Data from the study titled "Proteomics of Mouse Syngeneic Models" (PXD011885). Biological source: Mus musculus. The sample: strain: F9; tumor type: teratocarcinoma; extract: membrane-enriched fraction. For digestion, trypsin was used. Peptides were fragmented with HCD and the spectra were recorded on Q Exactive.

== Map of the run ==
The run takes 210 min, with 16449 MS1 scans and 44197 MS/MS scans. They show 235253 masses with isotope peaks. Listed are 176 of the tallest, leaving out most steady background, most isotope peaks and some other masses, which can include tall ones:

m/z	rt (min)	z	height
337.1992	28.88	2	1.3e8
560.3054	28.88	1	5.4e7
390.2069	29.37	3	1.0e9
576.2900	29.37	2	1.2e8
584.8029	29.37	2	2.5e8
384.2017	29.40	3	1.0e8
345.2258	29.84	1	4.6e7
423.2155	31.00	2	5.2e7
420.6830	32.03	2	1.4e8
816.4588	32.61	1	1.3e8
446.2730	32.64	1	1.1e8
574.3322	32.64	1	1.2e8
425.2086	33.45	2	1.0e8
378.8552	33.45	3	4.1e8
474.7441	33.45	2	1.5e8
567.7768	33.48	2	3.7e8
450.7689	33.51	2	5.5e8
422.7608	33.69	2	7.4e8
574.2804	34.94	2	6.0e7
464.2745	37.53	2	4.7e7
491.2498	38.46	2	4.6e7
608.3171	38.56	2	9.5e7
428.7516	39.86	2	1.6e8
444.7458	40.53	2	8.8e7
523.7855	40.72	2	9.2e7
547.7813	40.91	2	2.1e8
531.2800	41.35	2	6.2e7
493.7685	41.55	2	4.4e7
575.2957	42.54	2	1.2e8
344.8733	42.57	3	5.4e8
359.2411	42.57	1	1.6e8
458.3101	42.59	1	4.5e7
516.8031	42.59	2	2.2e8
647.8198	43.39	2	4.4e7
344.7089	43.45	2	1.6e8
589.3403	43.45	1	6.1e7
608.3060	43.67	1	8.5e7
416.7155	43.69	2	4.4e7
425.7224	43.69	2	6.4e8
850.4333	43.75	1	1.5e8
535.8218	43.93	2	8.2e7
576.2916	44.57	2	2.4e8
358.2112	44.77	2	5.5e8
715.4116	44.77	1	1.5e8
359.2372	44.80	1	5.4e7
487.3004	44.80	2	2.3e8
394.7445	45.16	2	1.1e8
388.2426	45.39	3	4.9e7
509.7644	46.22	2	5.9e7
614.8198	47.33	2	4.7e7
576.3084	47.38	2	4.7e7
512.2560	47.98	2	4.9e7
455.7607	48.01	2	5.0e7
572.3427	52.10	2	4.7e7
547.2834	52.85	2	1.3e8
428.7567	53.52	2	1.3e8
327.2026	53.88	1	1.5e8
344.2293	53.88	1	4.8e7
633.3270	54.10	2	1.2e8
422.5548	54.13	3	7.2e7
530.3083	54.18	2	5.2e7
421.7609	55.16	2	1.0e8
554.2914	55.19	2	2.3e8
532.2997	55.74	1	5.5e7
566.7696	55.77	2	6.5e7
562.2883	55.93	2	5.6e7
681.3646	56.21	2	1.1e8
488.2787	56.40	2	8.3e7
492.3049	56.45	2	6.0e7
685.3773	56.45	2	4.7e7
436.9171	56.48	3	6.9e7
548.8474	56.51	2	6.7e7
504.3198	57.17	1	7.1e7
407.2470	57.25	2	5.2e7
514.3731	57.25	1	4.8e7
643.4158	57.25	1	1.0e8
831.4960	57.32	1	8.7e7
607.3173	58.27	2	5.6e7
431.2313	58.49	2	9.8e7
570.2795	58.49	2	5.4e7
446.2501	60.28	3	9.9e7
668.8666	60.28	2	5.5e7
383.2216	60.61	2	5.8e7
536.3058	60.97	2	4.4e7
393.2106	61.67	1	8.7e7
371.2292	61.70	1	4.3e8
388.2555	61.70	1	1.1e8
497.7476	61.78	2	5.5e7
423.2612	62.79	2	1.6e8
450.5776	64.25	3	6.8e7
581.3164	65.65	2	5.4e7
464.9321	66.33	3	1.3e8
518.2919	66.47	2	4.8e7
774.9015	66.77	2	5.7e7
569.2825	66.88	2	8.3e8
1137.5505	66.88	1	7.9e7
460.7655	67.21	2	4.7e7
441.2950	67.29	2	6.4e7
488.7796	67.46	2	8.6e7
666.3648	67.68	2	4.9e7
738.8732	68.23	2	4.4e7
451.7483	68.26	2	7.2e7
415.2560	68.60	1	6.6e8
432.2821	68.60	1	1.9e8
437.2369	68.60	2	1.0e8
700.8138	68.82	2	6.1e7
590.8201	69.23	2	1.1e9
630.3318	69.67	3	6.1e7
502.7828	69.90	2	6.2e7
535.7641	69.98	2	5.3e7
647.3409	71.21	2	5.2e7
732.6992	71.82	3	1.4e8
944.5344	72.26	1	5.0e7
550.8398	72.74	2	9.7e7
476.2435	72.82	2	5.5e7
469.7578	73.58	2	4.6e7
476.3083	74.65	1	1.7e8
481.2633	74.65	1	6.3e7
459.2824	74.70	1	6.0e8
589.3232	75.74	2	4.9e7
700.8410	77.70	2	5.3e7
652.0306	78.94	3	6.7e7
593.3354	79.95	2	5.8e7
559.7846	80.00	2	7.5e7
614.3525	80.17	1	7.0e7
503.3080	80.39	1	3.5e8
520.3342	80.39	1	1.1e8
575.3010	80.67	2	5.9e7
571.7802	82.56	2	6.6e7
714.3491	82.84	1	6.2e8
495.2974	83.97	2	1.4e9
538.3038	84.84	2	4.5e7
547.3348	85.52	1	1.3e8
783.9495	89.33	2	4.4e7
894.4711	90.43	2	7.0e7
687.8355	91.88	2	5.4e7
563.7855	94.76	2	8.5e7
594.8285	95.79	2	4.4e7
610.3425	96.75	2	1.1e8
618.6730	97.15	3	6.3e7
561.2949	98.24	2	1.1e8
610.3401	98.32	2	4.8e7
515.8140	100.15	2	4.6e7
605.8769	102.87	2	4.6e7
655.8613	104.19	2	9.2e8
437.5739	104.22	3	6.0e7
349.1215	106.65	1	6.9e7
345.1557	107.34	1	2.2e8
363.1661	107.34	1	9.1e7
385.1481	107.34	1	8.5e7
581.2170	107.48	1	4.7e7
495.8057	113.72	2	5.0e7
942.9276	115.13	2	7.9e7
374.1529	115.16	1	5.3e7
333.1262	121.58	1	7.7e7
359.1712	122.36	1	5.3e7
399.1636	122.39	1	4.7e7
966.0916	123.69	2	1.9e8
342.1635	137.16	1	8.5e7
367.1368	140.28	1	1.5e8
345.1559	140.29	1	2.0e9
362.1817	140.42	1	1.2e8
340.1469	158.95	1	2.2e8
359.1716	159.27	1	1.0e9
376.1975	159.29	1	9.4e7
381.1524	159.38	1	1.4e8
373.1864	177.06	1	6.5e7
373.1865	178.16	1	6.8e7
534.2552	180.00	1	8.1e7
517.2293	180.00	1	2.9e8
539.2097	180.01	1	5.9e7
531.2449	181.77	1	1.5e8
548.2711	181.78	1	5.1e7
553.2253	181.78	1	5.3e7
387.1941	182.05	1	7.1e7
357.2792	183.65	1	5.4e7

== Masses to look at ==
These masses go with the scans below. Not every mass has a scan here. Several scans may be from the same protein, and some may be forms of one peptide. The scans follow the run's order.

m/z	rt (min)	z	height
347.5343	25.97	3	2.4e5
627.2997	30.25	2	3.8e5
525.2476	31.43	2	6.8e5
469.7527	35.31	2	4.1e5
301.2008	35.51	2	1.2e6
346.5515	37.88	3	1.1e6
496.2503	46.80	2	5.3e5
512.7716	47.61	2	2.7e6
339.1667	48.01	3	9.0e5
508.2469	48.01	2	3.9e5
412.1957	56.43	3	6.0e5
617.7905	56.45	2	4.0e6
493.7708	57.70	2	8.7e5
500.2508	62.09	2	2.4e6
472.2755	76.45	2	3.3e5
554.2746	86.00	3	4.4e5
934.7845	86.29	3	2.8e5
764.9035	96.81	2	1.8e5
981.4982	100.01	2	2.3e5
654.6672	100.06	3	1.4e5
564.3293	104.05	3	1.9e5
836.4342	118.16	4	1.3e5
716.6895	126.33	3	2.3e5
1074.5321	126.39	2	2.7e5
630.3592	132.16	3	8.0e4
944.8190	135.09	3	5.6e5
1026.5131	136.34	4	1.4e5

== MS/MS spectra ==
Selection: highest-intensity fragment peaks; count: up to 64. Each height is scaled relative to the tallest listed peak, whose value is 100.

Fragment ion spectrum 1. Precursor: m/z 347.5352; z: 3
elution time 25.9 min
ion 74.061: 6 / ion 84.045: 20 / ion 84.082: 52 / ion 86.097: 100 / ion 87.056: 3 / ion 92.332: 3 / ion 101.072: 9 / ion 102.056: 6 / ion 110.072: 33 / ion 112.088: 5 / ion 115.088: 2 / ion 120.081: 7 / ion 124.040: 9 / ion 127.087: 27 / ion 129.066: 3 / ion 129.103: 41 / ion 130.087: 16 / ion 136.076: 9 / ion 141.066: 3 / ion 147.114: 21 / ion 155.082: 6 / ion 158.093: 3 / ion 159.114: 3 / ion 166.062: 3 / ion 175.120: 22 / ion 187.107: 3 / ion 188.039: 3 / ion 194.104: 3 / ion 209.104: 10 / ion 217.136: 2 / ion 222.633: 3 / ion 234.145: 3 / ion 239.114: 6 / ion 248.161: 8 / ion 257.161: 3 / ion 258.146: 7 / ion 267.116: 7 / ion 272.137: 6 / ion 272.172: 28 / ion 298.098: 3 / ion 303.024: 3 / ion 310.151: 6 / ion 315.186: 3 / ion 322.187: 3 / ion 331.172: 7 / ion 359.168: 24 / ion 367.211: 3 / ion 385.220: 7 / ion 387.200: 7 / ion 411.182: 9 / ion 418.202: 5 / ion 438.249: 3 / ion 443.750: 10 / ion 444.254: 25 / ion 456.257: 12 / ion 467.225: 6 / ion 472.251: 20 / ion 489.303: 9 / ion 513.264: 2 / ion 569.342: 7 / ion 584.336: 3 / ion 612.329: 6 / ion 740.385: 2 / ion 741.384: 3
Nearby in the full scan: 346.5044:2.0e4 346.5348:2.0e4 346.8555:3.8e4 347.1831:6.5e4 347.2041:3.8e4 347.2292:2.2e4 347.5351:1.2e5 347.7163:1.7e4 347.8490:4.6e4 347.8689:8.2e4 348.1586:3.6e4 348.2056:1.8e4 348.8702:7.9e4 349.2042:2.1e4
Match: RDSILAHTK, 0.99
Protein: Telomere-associated protein RIF1 (Rif1, Q6PR54)
Assigned peaks:
y1++: 74.06
Imm-K-NH3: 84.08
Imm-L/I: 86.10
Imm-H: 110.07
Imm-R-NH3: 112.09
y1-H2O: 129.10
y1-NH3: 130.09
y1: 147.11
y2: 248.16
b2: 272.14
int(AHT): 310.15
int(LAH): 322.19
a3: 331.17
b3: 359.17
y3-H2O: 367.21
y3: 385.22
y4-H2O: 438.25
a4: 444.25
y4: 456.26
b4: 472.25
y5: 569.34

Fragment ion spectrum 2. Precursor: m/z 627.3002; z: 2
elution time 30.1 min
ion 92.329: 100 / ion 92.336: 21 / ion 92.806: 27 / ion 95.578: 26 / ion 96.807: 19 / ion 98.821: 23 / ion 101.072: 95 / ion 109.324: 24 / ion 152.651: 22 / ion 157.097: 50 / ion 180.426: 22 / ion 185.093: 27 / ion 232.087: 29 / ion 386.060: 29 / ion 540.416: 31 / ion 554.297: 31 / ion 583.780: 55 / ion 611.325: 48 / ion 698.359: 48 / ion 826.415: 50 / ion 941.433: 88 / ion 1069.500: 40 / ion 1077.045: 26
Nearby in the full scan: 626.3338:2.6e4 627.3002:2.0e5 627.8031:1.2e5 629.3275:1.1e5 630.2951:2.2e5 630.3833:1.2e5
Match: SPQDQSGPGGAPR, 0.99
Protein: Putative lipid scramblase CLPTM1 (Clptm1, Q8VBZ3)
Assigned peaks:
Imm-Q: 101.07
a2: 157.10
b2: 185.09
y6: 554.30
y12++: 583.78
y7: 611.33
y8: 698.36
y9: 826.42
y10: 941.43
y11: 1069.50

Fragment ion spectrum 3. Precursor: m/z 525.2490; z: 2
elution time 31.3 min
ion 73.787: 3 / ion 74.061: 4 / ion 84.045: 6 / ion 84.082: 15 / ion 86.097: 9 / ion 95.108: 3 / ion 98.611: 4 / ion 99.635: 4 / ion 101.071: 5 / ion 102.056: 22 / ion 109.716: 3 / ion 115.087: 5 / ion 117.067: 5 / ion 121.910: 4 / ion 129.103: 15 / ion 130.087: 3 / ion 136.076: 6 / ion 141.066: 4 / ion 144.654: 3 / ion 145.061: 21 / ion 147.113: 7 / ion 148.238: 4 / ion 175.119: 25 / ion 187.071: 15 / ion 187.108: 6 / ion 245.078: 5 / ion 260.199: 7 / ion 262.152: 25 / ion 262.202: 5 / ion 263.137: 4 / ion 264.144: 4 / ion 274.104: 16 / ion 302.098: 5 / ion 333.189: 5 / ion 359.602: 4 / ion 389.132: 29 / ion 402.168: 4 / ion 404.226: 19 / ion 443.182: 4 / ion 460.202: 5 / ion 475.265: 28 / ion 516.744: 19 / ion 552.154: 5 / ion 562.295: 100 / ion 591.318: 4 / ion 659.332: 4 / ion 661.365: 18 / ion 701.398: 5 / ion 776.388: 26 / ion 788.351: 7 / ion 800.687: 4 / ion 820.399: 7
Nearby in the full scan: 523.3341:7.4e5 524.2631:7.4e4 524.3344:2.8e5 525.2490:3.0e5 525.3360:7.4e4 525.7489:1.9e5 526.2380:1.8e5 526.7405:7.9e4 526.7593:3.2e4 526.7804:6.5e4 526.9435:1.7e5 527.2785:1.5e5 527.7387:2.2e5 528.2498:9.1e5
Match: SGEDVSAAASR, 0.99
Protein: Putative lipid scramblase CLPTM1 (Clptm1, Q8VBZ3)
Assigned peaks:
Imm-E-H2O: 84.05
Imm-E: 102.06
a2: 117.07
b2: 145.06
y1: 175.12
int(GE): 187.07
int(VS): 187.11
int(ED): 245.08
y2: 262.15
b3: 274.10
int(GED): 302.10
y3: 333.19
b4: 389.13
y4: 404.23
y5: 475.27
y6: 562.30
y7: 661.37
y8: 776.39
b9: 788.35

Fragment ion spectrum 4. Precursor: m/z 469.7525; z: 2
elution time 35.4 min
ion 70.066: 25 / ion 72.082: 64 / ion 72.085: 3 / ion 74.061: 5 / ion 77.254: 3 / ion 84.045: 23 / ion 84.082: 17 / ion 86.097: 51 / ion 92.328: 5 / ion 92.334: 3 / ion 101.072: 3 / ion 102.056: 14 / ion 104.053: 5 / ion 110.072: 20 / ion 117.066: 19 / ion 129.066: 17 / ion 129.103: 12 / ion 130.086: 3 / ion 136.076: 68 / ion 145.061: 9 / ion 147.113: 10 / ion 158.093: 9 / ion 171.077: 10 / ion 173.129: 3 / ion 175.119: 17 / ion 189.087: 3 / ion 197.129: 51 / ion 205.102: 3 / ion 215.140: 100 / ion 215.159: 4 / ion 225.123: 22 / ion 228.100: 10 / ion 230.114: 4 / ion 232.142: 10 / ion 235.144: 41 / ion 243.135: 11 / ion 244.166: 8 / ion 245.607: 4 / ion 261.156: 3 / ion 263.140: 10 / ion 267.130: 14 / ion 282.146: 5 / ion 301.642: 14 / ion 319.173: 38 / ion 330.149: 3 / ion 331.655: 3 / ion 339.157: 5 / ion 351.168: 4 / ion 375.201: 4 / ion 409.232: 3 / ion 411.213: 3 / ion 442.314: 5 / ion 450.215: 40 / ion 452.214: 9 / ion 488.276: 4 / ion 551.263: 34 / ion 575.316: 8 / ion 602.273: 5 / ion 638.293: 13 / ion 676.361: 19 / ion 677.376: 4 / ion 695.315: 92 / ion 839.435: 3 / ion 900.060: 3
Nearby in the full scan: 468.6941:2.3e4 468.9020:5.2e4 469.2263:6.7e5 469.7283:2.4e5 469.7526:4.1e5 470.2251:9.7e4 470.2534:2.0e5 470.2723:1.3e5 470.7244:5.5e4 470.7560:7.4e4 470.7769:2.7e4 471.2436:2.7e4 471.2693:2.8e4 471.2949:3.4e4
Match: VYTSLNNK, 0.99
Protein: Telomere-associated protein RIF1 (Rif1, Q6PR54)
Assigned peaks:
Imm-V: 72.08
Imm-T: 74.06
Imm-K-NH3: 84.08
Imm-L/I: 86.10
y1-H2O: 129.10
y1-NH3: 130.09
Imm-Y: 136.08
y1: 147.11
a2: 235.14
y2: 261.16
b2: 263.14
y3: 375.20
y7-H2O++: 411.21
y4: 488.28
y5: 575.32
y6: 676.36
y7: 839.44

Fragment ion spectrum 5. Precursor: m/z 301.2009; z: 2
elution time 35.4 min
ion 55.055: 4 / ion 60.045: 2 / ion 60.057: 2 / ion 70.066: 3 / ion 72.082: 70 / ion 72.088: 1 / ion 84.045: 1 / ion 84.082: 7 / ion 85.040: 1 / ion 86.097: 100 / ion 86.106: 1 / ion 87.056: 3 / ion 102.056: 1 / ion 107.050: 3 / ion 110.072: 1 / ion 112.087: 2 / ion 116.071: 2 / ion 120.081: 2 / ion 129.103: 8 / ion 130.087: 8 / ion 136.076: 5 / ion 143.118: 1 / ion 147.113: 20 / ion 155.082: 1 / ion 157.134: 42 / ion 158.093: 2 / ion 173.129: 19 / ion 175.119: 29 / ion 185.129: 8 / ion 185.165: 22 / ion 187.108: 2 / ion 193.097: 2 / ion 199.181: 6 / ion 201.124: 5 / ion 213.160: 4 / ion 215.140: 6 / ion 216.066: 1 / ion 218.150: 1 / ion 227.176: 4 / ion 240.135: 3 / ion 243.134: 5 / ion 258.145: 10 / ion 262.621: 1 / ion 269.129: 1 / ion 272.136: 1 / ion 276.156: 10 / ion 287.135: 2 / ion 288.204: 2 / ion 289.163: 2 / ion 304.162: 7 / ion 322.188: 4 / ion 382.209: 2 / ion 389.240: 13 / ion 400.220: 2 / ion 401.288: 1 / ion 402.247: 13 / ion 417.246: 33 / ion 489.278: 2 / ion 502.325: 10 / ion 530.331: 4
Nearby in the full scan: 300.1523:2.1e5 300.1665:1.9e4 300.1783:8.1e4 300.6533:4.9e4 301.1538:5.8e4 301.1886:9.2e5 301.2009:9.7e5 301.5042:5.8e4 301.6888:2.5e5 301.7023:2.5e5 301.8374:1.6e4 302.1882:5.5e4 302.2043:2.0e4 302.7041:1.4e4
Match: no confident match

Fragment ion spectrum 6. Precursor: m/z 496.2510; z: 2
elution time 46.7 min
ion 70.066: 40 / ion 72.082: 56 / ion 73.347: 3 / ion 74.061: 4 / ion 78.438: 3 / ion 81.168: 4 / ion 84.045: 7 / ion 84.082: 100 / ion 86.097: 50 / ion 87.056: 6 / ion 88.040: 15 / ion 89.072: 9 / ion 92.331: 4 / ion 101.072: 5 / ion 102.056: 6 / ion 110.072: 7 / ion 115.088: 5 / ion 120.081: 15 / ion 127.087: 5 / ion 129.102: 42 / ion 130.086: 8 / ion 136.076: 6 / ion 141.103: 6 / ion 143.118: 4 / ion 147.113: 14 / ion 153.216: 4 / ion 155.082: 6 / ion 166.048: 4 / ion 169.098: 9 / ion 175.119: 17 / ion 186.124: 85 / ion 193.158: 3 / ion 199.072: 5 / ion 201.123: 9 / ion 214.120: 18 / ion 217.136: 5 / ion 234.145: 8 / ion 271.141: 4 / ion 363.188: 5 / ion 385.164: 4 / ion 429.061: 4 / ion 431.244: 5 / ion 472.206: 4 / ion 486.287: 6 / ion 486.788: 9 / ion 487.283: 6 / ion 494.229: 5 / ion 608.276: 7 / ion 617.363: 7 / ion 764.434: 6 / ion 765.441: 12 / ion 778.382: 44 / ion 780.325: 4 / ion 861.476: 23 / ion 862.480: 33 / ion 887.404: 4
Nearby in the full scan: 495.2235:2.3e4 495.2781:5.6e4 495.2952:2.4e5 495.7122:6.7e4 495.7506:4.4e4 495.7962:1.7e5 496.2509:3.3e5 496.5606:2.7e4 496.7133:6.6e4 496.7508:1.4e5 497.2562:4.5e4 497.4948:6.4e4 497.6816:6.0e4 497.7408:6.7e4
Match: NVGINMESK, 0.99
Protein: Telomere-associated protein RIF1 (Rif1, Q6PR54)
Assigned peaks:
Imm-V: 72.08
Imm-E-H2O: 84.05
Imm-K-NH3: 84.08
Imm-L/I: 86.10
a1: 87.06
Imm-E: 102.06
y1-H2O: 129.10
y1-NH3: 130.09
y1: 147.11
a2: 186.12
b2: 214.12
y2: 234.15
b3: 271.14
y3: 363.19
y4: 494.23
y5: 608.28
y7: 778.38

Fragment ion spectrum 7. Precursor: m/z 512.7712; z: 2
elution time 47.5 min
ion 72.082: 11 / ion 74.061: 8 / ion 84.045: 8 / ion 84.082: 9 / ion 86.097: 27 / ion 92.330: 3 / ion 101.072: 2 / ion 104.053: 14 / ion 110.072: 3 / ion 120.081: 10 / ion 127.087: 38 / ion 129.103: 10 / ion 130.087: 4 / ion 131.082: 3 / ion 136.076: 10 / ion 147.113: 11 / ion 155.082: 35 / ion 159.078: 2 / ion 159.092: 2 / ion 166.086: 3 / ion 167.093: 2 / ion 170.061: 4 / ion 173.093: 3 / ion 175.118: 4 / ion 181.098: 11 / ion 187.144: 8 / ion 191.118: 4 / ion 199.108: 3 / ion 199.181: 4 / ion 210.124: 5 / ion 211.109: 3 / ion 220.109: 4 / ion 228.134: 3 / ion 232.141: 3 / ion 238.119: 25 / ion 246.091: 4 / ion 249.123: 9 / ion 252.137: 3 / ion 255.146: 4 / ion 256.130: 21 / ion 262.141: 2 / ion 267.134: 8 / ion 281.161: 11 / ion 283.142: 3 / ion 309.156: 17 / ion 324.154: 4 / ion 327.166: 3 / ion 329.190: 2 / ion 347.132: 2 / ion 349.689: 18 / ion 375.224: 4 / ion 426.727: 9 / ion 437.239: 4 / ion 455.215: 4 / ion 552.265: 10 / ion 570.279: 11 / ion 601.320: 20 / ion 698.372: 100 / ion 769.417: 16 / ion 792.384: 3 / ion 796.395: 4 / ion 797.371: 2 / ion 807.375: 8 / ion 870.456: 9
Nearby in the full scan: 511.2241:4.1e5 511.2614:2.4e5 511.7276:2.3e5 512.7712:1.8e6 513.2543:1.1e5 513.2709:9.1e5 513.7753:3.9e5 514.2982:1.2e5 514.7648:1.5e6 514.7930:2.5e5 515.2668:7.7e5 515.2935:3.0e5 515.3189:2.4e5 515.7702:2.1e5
Match: GPTAPPELDK, 0.99
Protein: Protein sprouty homolog 4 (Spry4, Q9WTP2)
Assigned peaks:
Imm-T: 74.06
Imm-E-H2O: 84.05
Imm-K-NH3: 84.08
Imm-L/I: 86.10
a2: 127.09
y1-H2O: 129.10
y1-NH3: 130.09
y1: 147.11
b2: 155.08
int(TA): 173.09
int(PT-H2O): 181.10
int(PT): 199.11
a3: 228.13
b3-H2O: 238.12
b3: 256.13
y2: 262.14
b4-H2O: 309.16
int(PPE): 324.15
b4: 327.17
y6++: 349.69
y3: 375.22
y8-H2O++: 426.73
int(PPEL): 437.24
int(PELD): 455.22
int(PPELD): 552.27
y5: 601.32
y6: 698.37
y7: 769.42
y8: 870.46

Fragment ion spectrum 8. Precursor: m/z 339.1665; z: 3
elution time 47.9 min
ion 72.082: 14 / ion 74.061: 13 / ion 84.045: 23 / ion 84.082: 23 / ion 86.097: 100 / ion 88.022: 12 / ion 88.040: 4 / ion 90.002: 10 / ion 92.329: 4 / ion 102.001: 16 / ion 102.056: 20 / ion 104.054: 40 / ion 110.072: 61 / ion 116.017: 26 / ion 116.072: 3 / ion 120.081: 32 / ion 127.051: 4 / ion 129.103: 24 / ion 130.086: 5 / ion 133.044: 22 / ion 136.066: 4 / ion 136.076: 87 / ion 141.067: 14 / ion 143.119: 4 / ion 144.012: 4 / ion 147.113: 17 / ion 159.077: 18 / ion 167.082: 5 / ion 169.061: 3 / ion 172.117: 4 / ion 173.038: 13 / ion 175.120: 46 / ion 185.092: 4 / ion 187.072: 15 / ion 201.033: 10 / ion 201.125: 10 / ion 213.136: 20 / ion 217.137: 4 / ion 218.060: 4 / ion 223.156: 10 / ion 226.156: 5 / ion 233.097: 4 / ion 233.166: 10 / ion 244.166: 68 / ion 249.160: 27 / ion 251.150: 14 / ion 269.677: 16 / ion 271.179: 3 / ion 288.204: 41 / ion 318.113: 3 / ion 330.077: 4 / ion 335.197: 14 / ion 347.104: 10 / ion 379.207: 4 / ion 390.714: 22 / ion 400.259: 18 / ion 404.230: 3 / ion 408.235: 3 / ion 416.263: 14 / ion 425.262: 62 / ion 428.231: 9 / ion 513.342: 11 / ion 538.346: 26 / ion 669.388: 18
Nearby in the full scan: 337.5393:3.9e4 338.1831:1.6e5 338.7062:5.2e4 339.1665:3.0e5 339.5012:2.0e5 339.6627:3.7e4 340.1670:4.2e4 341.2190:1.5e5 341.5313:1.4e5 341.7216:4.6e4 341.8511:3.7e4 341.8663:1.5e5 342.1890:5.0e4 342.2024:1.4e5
Match: C(cam)GEMLHIR, 0.99
Protein: Aquaporin-3 (Aqp3, Q8R2N1)
Assigned peaks:
Imm-E-H2O: 84.05
Imm-L/I: 86.10
Imm-E: 102.06
Imm-M: 104.05
Imm-H: 110.07
a1: 133.04
int(GE-CO): 159.08
int(GE-H2O): 169.06
y1: 175.12
int(GE): 187.07
y3++: 213.14
b2: 218.06
int(LH-CO): 223.16
int(LH): 251.15
y4++: 269.68
y2-NH3: 271.18
y2: 288.20
int(GEM): 318.11
y5++: 335.20
b3: 347.10
y6-H2O++: 390.71
y3-NH3: 408.24
y3: 425.26
y7++: 428.23
y4: 538.35
y5: 669.39

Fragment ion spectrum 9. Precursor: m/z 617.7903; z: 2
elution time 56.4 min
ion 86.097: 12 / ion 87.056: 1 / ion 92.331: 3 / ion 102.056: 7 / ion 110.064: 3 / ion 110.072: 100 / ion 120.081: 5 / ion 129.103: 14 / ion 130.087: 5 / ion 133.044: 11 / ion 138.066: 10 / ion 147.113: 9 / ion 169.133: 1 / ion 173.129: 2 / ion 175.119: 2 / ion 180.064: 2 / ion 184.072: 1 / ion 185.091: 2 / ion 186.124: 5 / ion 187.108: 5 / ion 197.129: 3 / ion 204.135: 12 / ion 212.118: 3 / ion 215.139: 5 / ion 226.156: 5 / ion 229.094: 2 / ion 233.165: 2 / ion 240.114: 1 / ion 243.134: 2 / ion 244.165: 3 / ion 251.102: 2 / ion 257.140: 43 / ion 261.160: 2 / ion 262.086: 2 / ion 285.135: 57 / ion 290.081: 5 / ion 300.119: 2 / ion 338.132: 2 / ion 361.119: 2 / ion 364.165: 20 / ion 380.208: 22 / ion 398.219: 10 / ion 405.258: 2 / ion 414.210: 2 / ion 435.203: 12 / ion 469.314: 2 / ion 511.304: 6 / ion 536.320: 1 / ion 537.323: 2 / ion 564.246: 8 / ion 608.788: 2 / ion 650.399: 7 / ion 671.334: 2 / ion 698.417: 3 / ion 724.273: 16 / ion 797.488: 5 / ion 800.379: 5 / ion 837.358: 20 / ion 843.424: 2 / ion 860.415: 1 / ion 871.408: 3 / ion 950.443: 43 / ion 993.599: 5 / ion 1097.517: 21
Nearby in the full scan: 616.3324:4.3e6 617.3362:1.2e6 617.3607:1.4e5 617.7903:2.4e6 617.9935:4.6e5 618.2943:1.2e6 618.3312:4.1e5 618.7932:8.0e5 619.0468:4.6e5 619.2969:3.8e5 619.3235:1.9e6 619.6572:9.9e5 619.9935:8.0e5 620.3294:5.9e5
Match: HFLLC(cam)EAC(cam)GK, 0.99
Protein: Protein sprouty homolog 4 (Spry4, Q9WTP2)
Assigned peaks:
Imm-L/I: 86.10
Imm-E: 102.06
Imm-H: 110.07
Imm-F: 120.08
y1-H2O: 129.10
y1-NH3: 130.09
Imm-C(cam): 133.04
y1: 147.11
y2-H2O: 186.12
y2-NH3: 187.11
y2: 204.14
int(FL-CO): 233.17
a2: 257.14
int(FL): 261.16
int(C(cam)E-CO): 262.09
b2: 285.14
int(C(cam)E): 290.08
int(C(cam)EA): 361.12
y3: 364.17
b3-H2O: 380.21
b3: 398.22
y4: 435.20
b4: 511.30
y5: 564.25
prec-H2O++: 608.79
b5: 671.33
y6: 724.27
b6: 800.38
y7: 837.36
a7: 843.42
b7: 871.41
y8: 950.44
y9: 1097.52

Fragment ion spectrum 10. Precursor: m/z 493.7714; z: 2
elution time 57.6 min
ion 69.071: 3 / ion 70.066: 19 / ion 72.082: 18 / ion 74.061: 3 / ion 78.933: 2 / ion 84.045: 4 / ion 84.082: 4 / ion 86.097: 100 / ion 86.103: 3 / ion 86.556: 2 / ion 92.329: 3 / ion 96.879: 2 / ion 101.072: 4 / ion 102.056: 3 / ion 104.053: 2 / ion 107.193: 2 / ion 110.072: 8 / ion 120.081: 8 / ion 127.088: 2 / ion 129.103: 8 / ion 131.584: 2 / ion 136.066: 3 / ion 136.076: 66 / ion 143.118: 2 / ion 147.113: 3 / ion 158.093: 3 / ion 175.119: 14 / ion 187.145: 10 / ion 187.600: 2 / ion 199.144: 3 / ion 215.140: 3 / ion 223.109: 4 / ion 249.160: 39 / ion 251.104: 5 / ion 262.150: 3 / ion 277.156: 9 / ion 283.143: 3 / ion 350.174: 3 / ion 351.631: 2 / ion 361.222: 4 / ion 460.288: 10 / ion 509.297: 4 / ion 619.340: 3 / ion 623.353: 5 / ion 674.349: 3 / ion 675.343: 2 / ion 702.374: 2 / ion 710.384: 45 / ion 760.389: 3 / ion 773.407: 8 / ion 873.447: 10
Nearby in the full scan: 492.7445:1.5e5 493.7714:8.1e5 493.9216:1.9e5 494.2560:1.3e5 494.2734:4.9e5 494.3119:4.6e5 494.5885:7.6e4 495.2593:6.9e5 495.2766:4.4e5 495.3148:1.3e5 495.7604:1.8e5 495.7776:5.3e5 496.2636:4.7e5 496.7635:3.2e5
Match: IYSYVVSR, 0.99
Protein: FAS-associated factor 2 (Faf2, Q3TDN2)
Assigned peaks:
Imm-V: 72.08
Imm-L/I: 86.10
Imm-Y: 136.08
y1-NH3: 158.09
y1: 175.12
int(VV): 199.14
int(YS-CO): 223.11
a2: 249.16
int(YS): 251.10
y2: 262.15
b2: 277.16
int(SYV): 350.17
y3: 361.22
y4: 460.29
y5: 623.35
y6: 710.38
y7: 873.45

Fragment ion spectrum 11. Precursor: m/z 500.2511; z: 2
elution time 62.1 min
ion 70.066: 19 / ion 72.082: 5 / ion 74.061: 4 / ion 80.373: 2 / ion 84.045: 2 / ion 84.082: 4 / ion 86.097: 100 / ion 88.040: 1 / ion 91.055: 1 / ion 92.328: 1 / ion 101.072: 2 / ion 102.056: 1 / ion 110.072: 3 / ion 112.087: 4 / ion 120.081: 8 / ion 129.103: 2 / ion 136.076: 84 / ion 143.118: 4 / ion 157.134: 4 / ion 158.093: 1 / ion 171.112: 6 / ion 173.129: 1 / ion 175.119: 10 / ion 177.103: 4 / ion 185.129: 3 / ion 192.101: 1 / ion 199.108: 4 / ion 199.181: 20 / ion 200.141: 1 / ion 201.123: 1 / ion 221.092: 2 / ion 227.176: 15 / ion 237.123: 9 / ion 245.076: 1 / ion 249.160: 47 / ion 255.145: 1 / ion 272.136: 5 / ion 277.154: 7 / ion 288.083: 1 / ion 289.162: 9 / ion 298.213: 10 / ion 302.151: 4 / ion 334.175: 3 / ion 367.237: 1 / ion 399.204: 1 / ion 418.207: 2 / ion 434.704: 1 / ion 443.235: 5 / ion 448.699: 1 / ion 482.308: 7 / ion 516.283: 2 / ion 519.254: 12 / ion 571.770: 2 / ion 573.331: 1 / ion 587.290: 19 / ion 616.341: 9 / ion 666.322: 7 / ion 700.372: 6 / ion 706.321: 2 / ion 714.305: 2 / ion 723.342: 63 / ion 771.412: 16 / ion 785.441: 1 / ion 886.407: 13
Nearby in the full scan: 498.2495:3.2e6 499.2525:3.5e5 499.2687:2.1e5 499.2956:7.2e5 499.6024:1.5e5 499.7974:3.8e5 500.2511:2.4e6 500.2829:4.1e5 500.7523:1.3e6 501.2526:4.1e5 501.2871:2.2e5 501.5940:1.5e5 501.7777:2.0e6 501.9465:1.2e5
Match: LYGFTENR, 0.99
Protein: Large ribosomal subunit protein mL44 (Mrpl44, Q9CY73)
Assigned peaks:
Imm-T: 74.06
Imm-E-H2O: 84.05
Imm-L/I: 86.10
Imm-E: 102.06
Imm-R-NH3: 112.09
Imm-F: 120.08
Imm-Y: 136.08
y1-NH3: 158.09
y1: 175.12
int(YG): 221.09
a2: 249.16
y2-NH3: 272.14
b2: 277.15
y2: 289.16
b3: 334.18
y3: 418.21
y7-H2O++: 434.70
y4: 519.25
y5: 666.32
y6-NH3: 706.32
y6: 723.34
y7: 886.41

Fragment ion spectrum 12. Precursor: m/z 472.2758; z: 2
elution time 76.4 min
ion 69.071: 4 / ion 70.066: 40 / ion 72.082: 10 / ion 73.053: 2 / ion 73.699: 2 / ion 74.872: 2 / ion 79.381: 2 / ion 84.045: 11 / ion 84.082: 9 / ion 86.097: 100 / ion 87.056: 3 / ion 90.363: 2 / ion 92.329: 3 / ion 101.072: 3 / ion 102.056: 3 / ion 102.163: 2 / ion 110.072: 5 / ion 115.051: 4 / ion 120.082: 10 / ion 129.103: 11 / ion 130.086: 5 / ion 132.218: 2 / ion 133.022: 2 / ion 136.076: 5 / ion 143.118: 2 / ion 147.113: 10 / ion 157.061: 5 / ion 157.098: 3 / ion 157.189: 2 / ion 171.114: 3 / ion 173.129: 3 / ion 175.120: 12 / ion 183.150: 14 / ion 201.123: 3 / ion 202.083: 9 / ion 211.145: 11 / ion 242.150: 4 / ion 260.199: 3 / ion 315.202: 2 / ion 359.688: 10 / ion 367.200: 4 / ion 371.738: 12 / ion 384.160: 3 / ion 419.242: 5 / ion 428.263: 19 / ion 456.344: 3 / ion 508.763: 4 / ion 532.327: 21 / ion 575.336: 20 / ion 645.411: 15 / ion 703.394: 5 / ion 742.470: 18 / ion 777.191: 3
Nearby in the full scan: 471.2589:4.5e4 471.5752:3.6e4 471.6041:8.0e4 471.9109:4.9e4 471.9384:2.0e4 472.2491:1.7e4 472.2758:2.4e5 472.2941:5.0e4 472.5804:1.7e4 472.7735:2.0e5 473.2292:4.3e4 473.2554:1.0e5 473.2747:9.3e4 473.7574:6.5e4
Match: SNPLILMR, 0.98
Protein: Tyrosine-protein kinase transmembrane receptor ROR2 (Ror2, Q9Z138)
Assigned peaks:
Imm-P: 70.07
Imm-L/I: 86.10
Imm-N: 87.06
y1: 175.12
int(PL-CO): 183.15
b2: 202.08
int(PL): 211.15
y6++: 371.74
y3: 419.24
y4: 532.33
y5: 645.41
y6: 742.47

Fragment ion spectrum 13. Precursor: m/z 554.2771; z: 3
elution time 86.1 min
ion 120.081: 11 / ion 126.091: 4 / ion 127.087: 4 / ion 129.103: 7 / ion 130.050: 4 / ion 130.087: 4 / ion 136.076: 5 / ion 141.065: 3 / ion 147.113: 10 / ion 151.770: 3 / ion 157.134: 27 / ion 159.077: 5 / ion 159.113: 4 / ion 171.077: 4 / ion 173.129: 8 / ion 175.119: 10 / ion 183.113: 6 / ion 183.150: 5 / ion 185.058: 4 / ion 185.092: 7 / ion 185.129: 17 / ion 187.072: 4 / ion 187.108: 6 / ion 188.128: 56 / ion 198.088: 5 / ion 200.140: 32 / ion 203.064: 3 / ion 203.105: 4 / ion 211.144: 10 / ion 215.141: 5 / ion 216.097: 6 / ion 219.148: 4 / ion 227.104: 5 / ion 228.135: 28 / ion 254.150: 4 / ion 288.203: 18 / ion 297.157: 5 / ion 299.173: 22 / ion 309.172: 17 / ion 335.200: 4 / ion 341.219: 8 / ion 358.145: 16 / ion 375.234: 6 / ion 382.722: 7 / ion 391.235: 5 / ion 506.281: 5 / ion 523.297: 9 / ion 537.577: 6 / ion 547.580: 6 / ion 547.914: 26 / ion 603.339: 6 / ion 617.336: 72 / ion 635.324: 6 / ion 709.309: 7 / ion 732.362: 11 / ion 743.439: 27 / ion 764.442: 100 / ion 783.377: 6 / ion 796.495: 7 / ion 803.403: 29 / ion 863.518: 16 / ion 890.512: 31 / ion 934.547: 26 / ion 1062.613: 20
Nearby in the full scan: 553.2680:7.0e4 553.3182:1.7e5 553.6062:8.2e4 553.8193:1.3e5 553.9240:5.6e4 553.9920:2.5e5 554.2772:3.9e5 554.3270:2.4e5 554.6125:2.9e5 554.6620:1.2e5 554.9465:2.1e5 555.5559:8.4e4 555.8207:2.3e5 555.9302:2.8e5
Match: NLLTGETEADPEMIK, 0.99
Protein: Putative lipid scramblase CLPTM1 (Clptm1, Q8VBZ3)
Assigned peaks:
y1-H2O: 129.10
y1-NH3: 130.09
y1: 147.11
a2: 200.14
b2: 228.14
y5++: 309.17
b3: 341.22
int(PEM): 358.15
y3: 391.24
y5: 617.34
y6: 732.36
y7: 803.40

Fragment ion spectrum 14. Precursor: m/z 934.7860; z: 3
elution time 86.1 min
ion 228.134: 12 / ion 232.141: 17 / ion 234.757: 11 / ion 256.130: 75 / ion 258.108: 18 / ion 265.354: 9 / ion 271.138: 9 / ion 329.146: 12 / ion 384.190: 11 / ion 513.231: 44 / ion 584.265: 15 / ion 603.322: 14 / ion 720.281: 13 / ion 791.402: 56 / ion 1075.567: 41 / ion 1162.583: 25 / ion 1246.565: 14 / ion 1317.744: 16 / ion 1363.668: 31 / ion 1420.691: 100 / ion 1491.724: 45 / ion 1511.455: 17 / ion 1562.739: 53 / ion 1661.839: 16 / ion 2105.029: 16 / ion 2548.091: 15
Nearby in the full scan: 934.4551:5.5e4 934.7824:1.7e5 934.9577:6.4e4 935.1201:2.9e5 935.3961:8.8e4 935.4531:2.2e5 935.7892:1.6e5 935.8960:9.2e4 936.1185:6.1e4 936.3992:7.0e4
Match: (ac)-AAAQEADGAGSAVVAAGGGSSGQVTSNGSIGR, 0.90
Protein: Putative lipid scramblase CLPTM1 (Clptm1, Q8VBZ3)
Assigned peaks:
a3: 228.13
y2: 232.14
b3: 256.13
int(QE): 258.11
int(AQE): 329.15
b4: 384.19
b5: 513.23
b6: 584.27
y6: 603.32
y8: 791.40
y11: 1075.57
y12: 1162.58
y15: 1363.67
y16: 1420.69
y17: 1491.72
y18: 1562.74
y19: 1661.84

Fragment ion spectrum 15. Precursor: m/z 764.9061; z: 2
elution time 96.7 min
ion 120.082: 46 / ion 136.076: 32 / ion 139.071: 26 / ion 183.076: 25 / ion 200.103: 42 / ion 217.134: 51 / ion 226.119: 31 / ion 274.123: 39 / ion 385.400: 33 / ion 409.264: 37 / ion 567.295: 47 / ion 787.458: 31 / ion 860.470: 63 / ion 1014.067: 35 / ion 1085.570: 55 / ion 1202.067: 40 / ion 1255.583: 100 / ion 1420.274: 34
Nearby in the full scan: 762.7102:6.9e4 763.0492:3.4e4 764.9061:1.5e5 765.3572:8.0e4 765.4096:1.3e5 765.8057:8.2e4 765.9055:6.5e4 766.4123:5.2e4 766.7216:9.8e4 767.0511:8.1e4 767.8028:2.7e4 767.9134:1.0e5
Match: AQPFPQPQFIPMK, 0.90
Protein: Tyrosine-protein kinase transmembrane receptor ROR2 (Ror2, Q9Z138)
Assigned peaks:
Imm-F: 120.08
b2-NH3: 183.08
b2: 200.10
int(PFPQP): 567.30
y7: 860.47
y9: 1085.57

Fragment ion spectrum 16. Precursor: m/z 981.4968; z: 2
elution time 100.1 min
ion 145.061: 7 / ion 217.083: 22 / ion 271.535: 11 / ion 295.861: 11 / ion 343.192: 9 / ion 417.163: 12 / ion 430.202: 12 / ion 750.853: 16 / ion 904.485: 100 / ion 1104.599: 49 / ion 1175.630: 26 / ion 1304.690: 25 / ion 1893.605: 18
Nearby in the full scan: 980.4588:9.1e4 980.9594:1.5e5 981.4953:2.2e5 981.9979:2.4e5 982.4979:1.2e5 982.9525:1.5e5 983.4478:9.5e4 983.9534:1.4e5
Match: SEAELQEASLPSEIVTMK, 0.90
Protein: a variant or close relative of Telomere-associated protein RIF1 (Rif1, Q6PR54)
Assigned peaks:
b2: 217.08
b4: 417.16
y8: 904.49
y10: 1104.60
y11: 1175.63
y12: 1304.69

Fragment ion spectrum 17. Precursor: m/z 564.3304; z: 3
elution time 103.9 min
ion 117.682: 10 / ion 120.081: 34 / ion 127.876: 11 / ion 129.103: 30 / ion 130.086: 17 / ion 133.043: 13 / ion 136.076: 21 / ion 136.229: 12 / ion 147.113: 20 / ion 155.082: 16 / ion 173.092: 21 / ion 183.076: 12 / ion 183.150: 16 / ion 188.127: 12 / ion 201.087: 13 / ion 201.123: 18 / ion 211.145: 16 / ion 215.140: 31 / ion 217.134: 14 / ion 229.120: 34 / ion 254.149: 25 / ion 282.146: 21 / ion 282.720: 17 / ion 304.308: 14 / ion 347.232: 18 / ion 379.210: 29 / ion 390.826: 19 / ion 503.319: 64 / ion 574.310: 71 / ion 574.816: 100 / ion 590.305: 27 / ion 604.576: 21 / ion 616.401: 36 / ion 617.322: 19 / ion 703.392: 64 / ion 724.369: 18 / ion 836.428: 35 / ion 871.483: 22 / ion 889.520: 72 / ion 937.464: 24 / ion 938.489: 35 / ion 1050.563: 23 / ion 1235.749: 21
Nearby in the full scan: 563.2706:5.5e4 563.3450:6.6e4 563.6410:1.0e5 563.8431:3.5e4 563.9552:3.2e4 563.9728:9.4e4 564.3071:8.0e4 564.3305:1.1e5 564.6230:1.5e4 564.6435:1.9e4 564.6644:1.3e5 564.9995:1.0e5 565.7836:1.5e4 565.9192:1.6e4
Match: LQHPNIVC(cam)LLGVVTK, 0.99
Protein: Tyrosine-protein kinase transmembrane receptor ROR2 (Ror2, Q9Z138)
Assigned peaks:
y1-H2O: 129.10
y1-NH3: 130.09
Imm-C(cam): 133.04
y1: 147.11
y4-NH3++: 215.14
y3: 347.23
b3: 379.21
y5: 503.32
b5: 590.31
y6: 616.40
b6: 703.39
y8: 889.52

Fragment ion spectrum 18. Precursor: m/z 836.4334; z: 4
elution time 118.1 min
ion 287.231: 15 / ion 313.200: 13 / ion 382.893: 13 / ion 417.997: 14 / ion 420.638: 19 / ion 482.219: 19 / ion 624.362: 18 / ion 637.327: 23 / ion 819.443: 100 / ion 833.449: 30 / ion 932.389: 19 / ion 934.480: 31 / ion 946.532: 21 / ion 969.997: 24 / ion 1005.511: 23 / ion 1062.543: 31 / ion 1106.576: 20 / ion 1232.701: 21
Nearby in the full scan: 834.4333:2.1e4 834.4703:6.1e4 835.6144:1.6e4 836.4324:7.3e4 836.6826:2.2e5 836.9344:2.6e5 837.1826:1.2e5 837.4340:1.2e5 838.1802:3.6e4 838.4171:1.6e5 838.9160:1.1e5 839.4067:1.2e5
Match: VDAIHTPVLC(cam)LNAADDPFSPVHAFPLQAAQK, 0.90
Protein: Protein ABHD1 (Abhd1, Q9QZC8)
Assigned peaks:
b6: 637.33
y15++: 819.44
b8: 833.45
y17++: 934.48
b9: 946.53
y18++: 970.00
y19++: 1005.51
y20++: 1062.54
b10: 1106.58

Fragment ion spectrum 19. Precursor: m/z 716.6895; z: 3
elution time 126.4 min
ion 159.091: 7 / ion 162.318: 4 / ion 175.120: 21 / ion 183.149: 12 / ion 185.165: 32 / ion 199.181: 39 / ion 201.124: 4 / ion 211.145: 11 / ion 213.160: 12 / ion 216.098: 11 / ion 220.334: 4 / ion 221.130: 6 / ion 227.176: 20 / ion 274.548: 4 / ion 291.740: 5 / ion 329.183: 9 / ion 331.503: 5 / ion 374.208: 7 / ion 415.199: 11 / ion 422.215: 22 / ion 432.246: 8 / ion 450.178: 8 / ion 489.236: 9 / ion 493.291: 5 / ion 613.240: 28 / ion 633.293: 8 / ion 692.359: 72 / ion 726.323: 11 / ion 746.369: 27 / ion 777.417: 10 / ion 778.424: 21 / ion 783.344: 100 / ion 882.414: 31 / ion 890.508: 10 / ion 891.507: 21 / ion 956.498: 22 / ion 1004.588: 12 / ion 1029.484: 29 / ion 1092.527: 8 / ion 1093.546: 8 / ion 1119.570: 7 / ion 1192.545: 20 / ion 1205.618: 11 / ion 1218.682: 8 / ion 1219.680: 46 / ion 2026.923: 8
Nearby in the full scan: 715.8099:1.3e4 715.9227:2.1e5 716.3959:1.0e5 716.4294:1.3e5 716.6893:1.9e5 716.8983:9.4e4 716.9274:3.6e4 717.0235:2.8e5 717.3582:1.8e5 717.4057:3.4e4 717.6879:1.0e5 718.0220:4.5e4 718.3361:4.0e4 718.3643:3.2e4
Match: QSGSTTALPLYFVGLYC(cam)DR, 0.99
Protein: Large ribosomal subunit protein mL44 (Mrpl44, Q9CY73)
Assigned peaks:
y1: 175.12
int(LP-CO): 183.15
int(LP): 211.15
b2: 216.10
int(PLY): 374.21
y3: 450.18
y4: 613.24
b7: 633.29
y5: 726.32
b8: 746.37
y6: 783.34
y7: 882.41
b10: 956.50
y8: 1029.48
b11: 1119.57
y9: 1192.55

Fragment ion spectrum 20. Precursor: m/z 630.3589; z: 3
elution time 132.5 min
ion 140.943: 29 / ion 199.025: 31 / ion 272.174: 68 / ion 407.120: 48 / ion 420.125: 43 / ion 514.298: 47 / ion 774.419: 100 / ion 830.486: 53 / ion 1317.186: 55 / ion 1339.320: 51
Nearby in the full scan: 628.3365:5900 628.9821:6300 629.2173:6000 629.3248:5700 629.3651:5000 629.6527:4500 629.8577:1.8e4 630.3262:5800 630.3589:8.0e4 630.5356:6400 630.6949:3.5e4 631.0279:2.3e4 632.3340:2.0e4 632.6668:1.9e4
Match: LHPGLLELLEPYLEPR, 0.60
Protein: Torsin-3A (Tor3a, Q9ER38), if the peptide is right
Assigned peaks:
y2: 272.17
y4: 514.30
y6: 774.42

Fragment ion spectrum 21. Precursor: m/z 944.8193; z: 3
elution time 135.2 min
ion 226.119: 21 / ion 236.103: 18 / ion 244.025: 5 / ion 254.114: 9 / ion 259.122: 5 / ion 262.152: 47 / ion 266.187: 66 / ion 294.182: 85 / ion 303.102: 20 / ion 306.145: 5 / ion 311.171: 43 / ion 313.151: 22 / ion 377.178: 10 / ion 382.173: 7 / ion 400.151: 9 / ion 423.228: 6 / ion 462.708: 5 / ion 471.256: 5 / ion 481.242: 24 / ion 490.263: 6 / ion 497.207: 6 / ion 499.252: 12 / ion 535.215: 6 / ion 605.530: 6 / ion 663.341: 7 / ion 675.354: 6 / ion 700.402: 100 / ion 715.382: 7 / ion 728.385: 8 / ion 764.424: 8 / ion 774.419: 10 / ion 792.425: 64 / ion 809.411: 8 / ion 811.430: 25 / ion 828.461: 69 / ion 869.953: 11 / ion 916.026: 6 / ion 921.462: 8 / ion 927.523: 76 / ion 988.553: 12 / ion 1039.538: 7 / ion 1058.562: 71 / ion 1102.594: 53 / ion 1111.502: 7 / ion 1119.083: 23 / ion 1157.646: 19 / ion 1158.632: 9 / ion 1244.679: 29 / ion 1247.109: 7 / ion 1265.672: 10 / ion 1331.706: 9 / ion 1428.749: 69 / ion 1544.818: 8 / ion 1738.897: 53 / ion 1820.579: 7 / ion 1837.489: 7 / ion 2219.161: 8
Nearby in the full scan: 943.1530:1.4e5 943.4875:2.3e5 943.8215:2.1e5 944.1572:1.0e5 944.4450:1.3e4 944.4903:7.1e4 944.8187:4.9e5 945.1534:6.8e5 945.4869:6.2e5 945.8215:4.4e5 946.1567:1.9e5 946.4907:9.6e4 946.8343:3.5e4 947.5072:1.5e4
Match: (ac)-MEPPVPQSSVPVNPSSVMVQPLLDSR, 0.99
Protein: Protein sprouty homolog 4 (Spry4, Q9WTP2)
Assigned peaks:
int(PQ): 226.12
y2: 262.15
int(PPV): 294.18
b2: 303.10
int(PVN): 311.17
int(PQS): 313.15
y3: 377.18
b3: 400.15
y4: 490.26
b4: 497.21
int(PQSSV): 499.25
y6: 700.40
y7-NH3: 811.43
y7: 828.46
y16++: 869.95
y8: 927.52
y9: 1058.56
y21++: 1119.08
y10: 1157.65
y11: 1244.68
y24++: 1265.67
y12: 1331.71
y13: 1428.75
y16: 1738.90
y21-H2O: 2219.16

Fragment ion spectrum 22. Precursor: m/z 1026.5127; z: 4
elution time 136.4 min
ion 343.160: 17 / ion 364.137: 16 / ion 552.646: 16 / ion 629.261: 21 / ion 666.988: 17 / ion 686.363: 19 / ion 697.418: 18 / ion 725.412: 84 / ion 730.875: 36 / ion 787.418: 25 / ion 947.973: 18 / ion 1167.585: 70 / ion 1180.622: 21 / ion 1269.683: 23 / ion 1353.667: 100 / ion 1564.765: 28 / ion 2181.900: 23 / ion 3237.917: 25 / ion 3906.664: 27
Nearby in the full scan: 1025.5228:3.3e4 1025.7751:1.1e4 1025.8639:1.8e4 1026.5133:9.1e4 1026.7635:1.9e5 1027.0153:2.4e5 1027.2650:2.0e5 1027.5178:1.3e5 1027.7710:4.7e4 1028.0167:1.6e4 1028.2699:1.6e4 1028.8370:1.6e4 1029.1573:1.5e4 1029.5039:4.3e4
Match: RVLPC(cam)VPSEEWPNPPTLQEAGLSHTEVLFVQDLTDE, 0.60
Protein: FAS-associated factor 2 (Faf2, Q3TDN2), if the peptide is right
Assigned peaks:
int(VQD): 343.16
y3: 364.14
int(PSEEW): 629.26
a6: 697.42
b6: 725.41
b10: 1167.59
b11: 1353.67
b13: 1564.77

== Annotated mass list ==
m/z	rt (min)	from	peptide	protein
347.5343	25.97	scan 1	RDSILAHTK	Rif1
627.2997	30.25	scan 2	SPQDQSGPGGAPR	Clptm1
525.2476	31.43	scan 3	SGEDVSAAASR	Clptm1
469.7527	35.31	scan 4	VYTSLNNK	Rif1
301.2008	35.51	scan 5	unknown	-
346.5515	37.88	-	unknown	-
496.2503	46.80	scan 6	NVGINMESK	Rif1
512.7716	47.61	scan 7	GPTAPPELDK	Spry4
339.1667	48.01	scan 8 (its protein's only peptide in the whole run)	C(cam)GEMLHIR	Aqp3 (rests on one peptide)
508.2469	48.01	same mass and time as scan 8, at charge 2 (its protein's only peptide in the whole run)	C(cam)GEMLHIR	Aqp3 (rests on one peptide)
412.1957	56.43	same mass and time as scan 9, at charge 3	HFLLC(cam)EAC(cam)GK	Spry4
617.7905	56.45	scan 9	HFLLC(cam)EAC(cam)GK	Spry4
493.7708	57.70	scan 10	IYSYVVSR	Faf2
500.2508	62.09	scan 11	LYGFTENR	Mrpl44
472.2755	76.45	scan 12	SNPLILMR	Ror2
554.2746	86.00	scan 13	NLLTGETEADPEMIK	Clptm1
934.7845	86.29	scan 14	(ac)-AAAQEADGAGSAVVAAGGGSSGQVTSNGSIGR	Clptm1
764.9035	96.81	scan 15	AQPFPQPQFIPMK	Ror2
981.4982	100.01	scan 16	SEAELQEASLPSEIVTMK	a variant or close relative of Rif1
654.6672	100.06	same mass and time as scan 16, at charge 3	SEAELQEASLPSEIVTMK	a variant or close relative of Rif1
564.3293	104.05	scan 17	LQHPNIVC(cam)LLGVVTK	Ror2
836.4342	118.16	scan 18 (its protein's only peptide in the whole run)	VDAIHTPVLC(cam)LNAADDPFSPVHAFPLQAAQK	Abhd1 (rests on one peptide)
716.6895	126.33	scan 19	QSGSTTALPLYFVGLYC(cam)DR	Mrpl44
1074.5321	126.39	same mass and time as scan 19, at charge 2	QSGSTTALPLYFVGLYC(cam)DR	Mrpl44
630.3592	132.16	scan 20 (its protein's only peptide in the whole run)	LHPGLLELLEPYLEPR (uncertain)	Tor3a, if the peptide is right (rests on one peptide)
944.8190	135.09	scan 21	(ac)-MEPPVPQSSVPVNPSSVMVQPLLDSR	Spry4
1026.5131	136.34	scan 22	RVLPC(cam)VPSEEWPNPPTLQEAGLSHTEVLFVQDLTDE (uncertain)	Faf2, if the peptide is right

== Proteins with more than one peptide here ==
- Scans 1, 4, 6 and 16: 4 peptides of Telomere-associated protein RIF1 (Rif1, Q6PR54) or of its close relatives.
- Scans 2, 3, 13 and 14: 4 peptides of Putative lipid scramblase CLPTM1 (Clptm1, Q8VBZ3). These scans cover residues 2-33, 78-90, 210-224 and 601-611 of its 664 residues.
- Scans 7, 9 and 21: 3 peptides of Protein sprouty homolog 4 (Spry4, Q9WTP2). These scans cover residues 1-26 and 146-165 of its 300 residues.
- Scans 11 and 19: 2 peptides of Large ribosomal subunit protein mL44 (Mrpl44, Q9CY73). These scans cover residues 260-278 and 304-311 of its 333 residues.
- Scans 12, 15 and 17: 3 peptides of Tyrosine-protein kinase transmembrane receptor ROR2 (Ror2, Q9Z138). These scans cover residues 273-280, 531-545 and 793-805 of its 944 residues.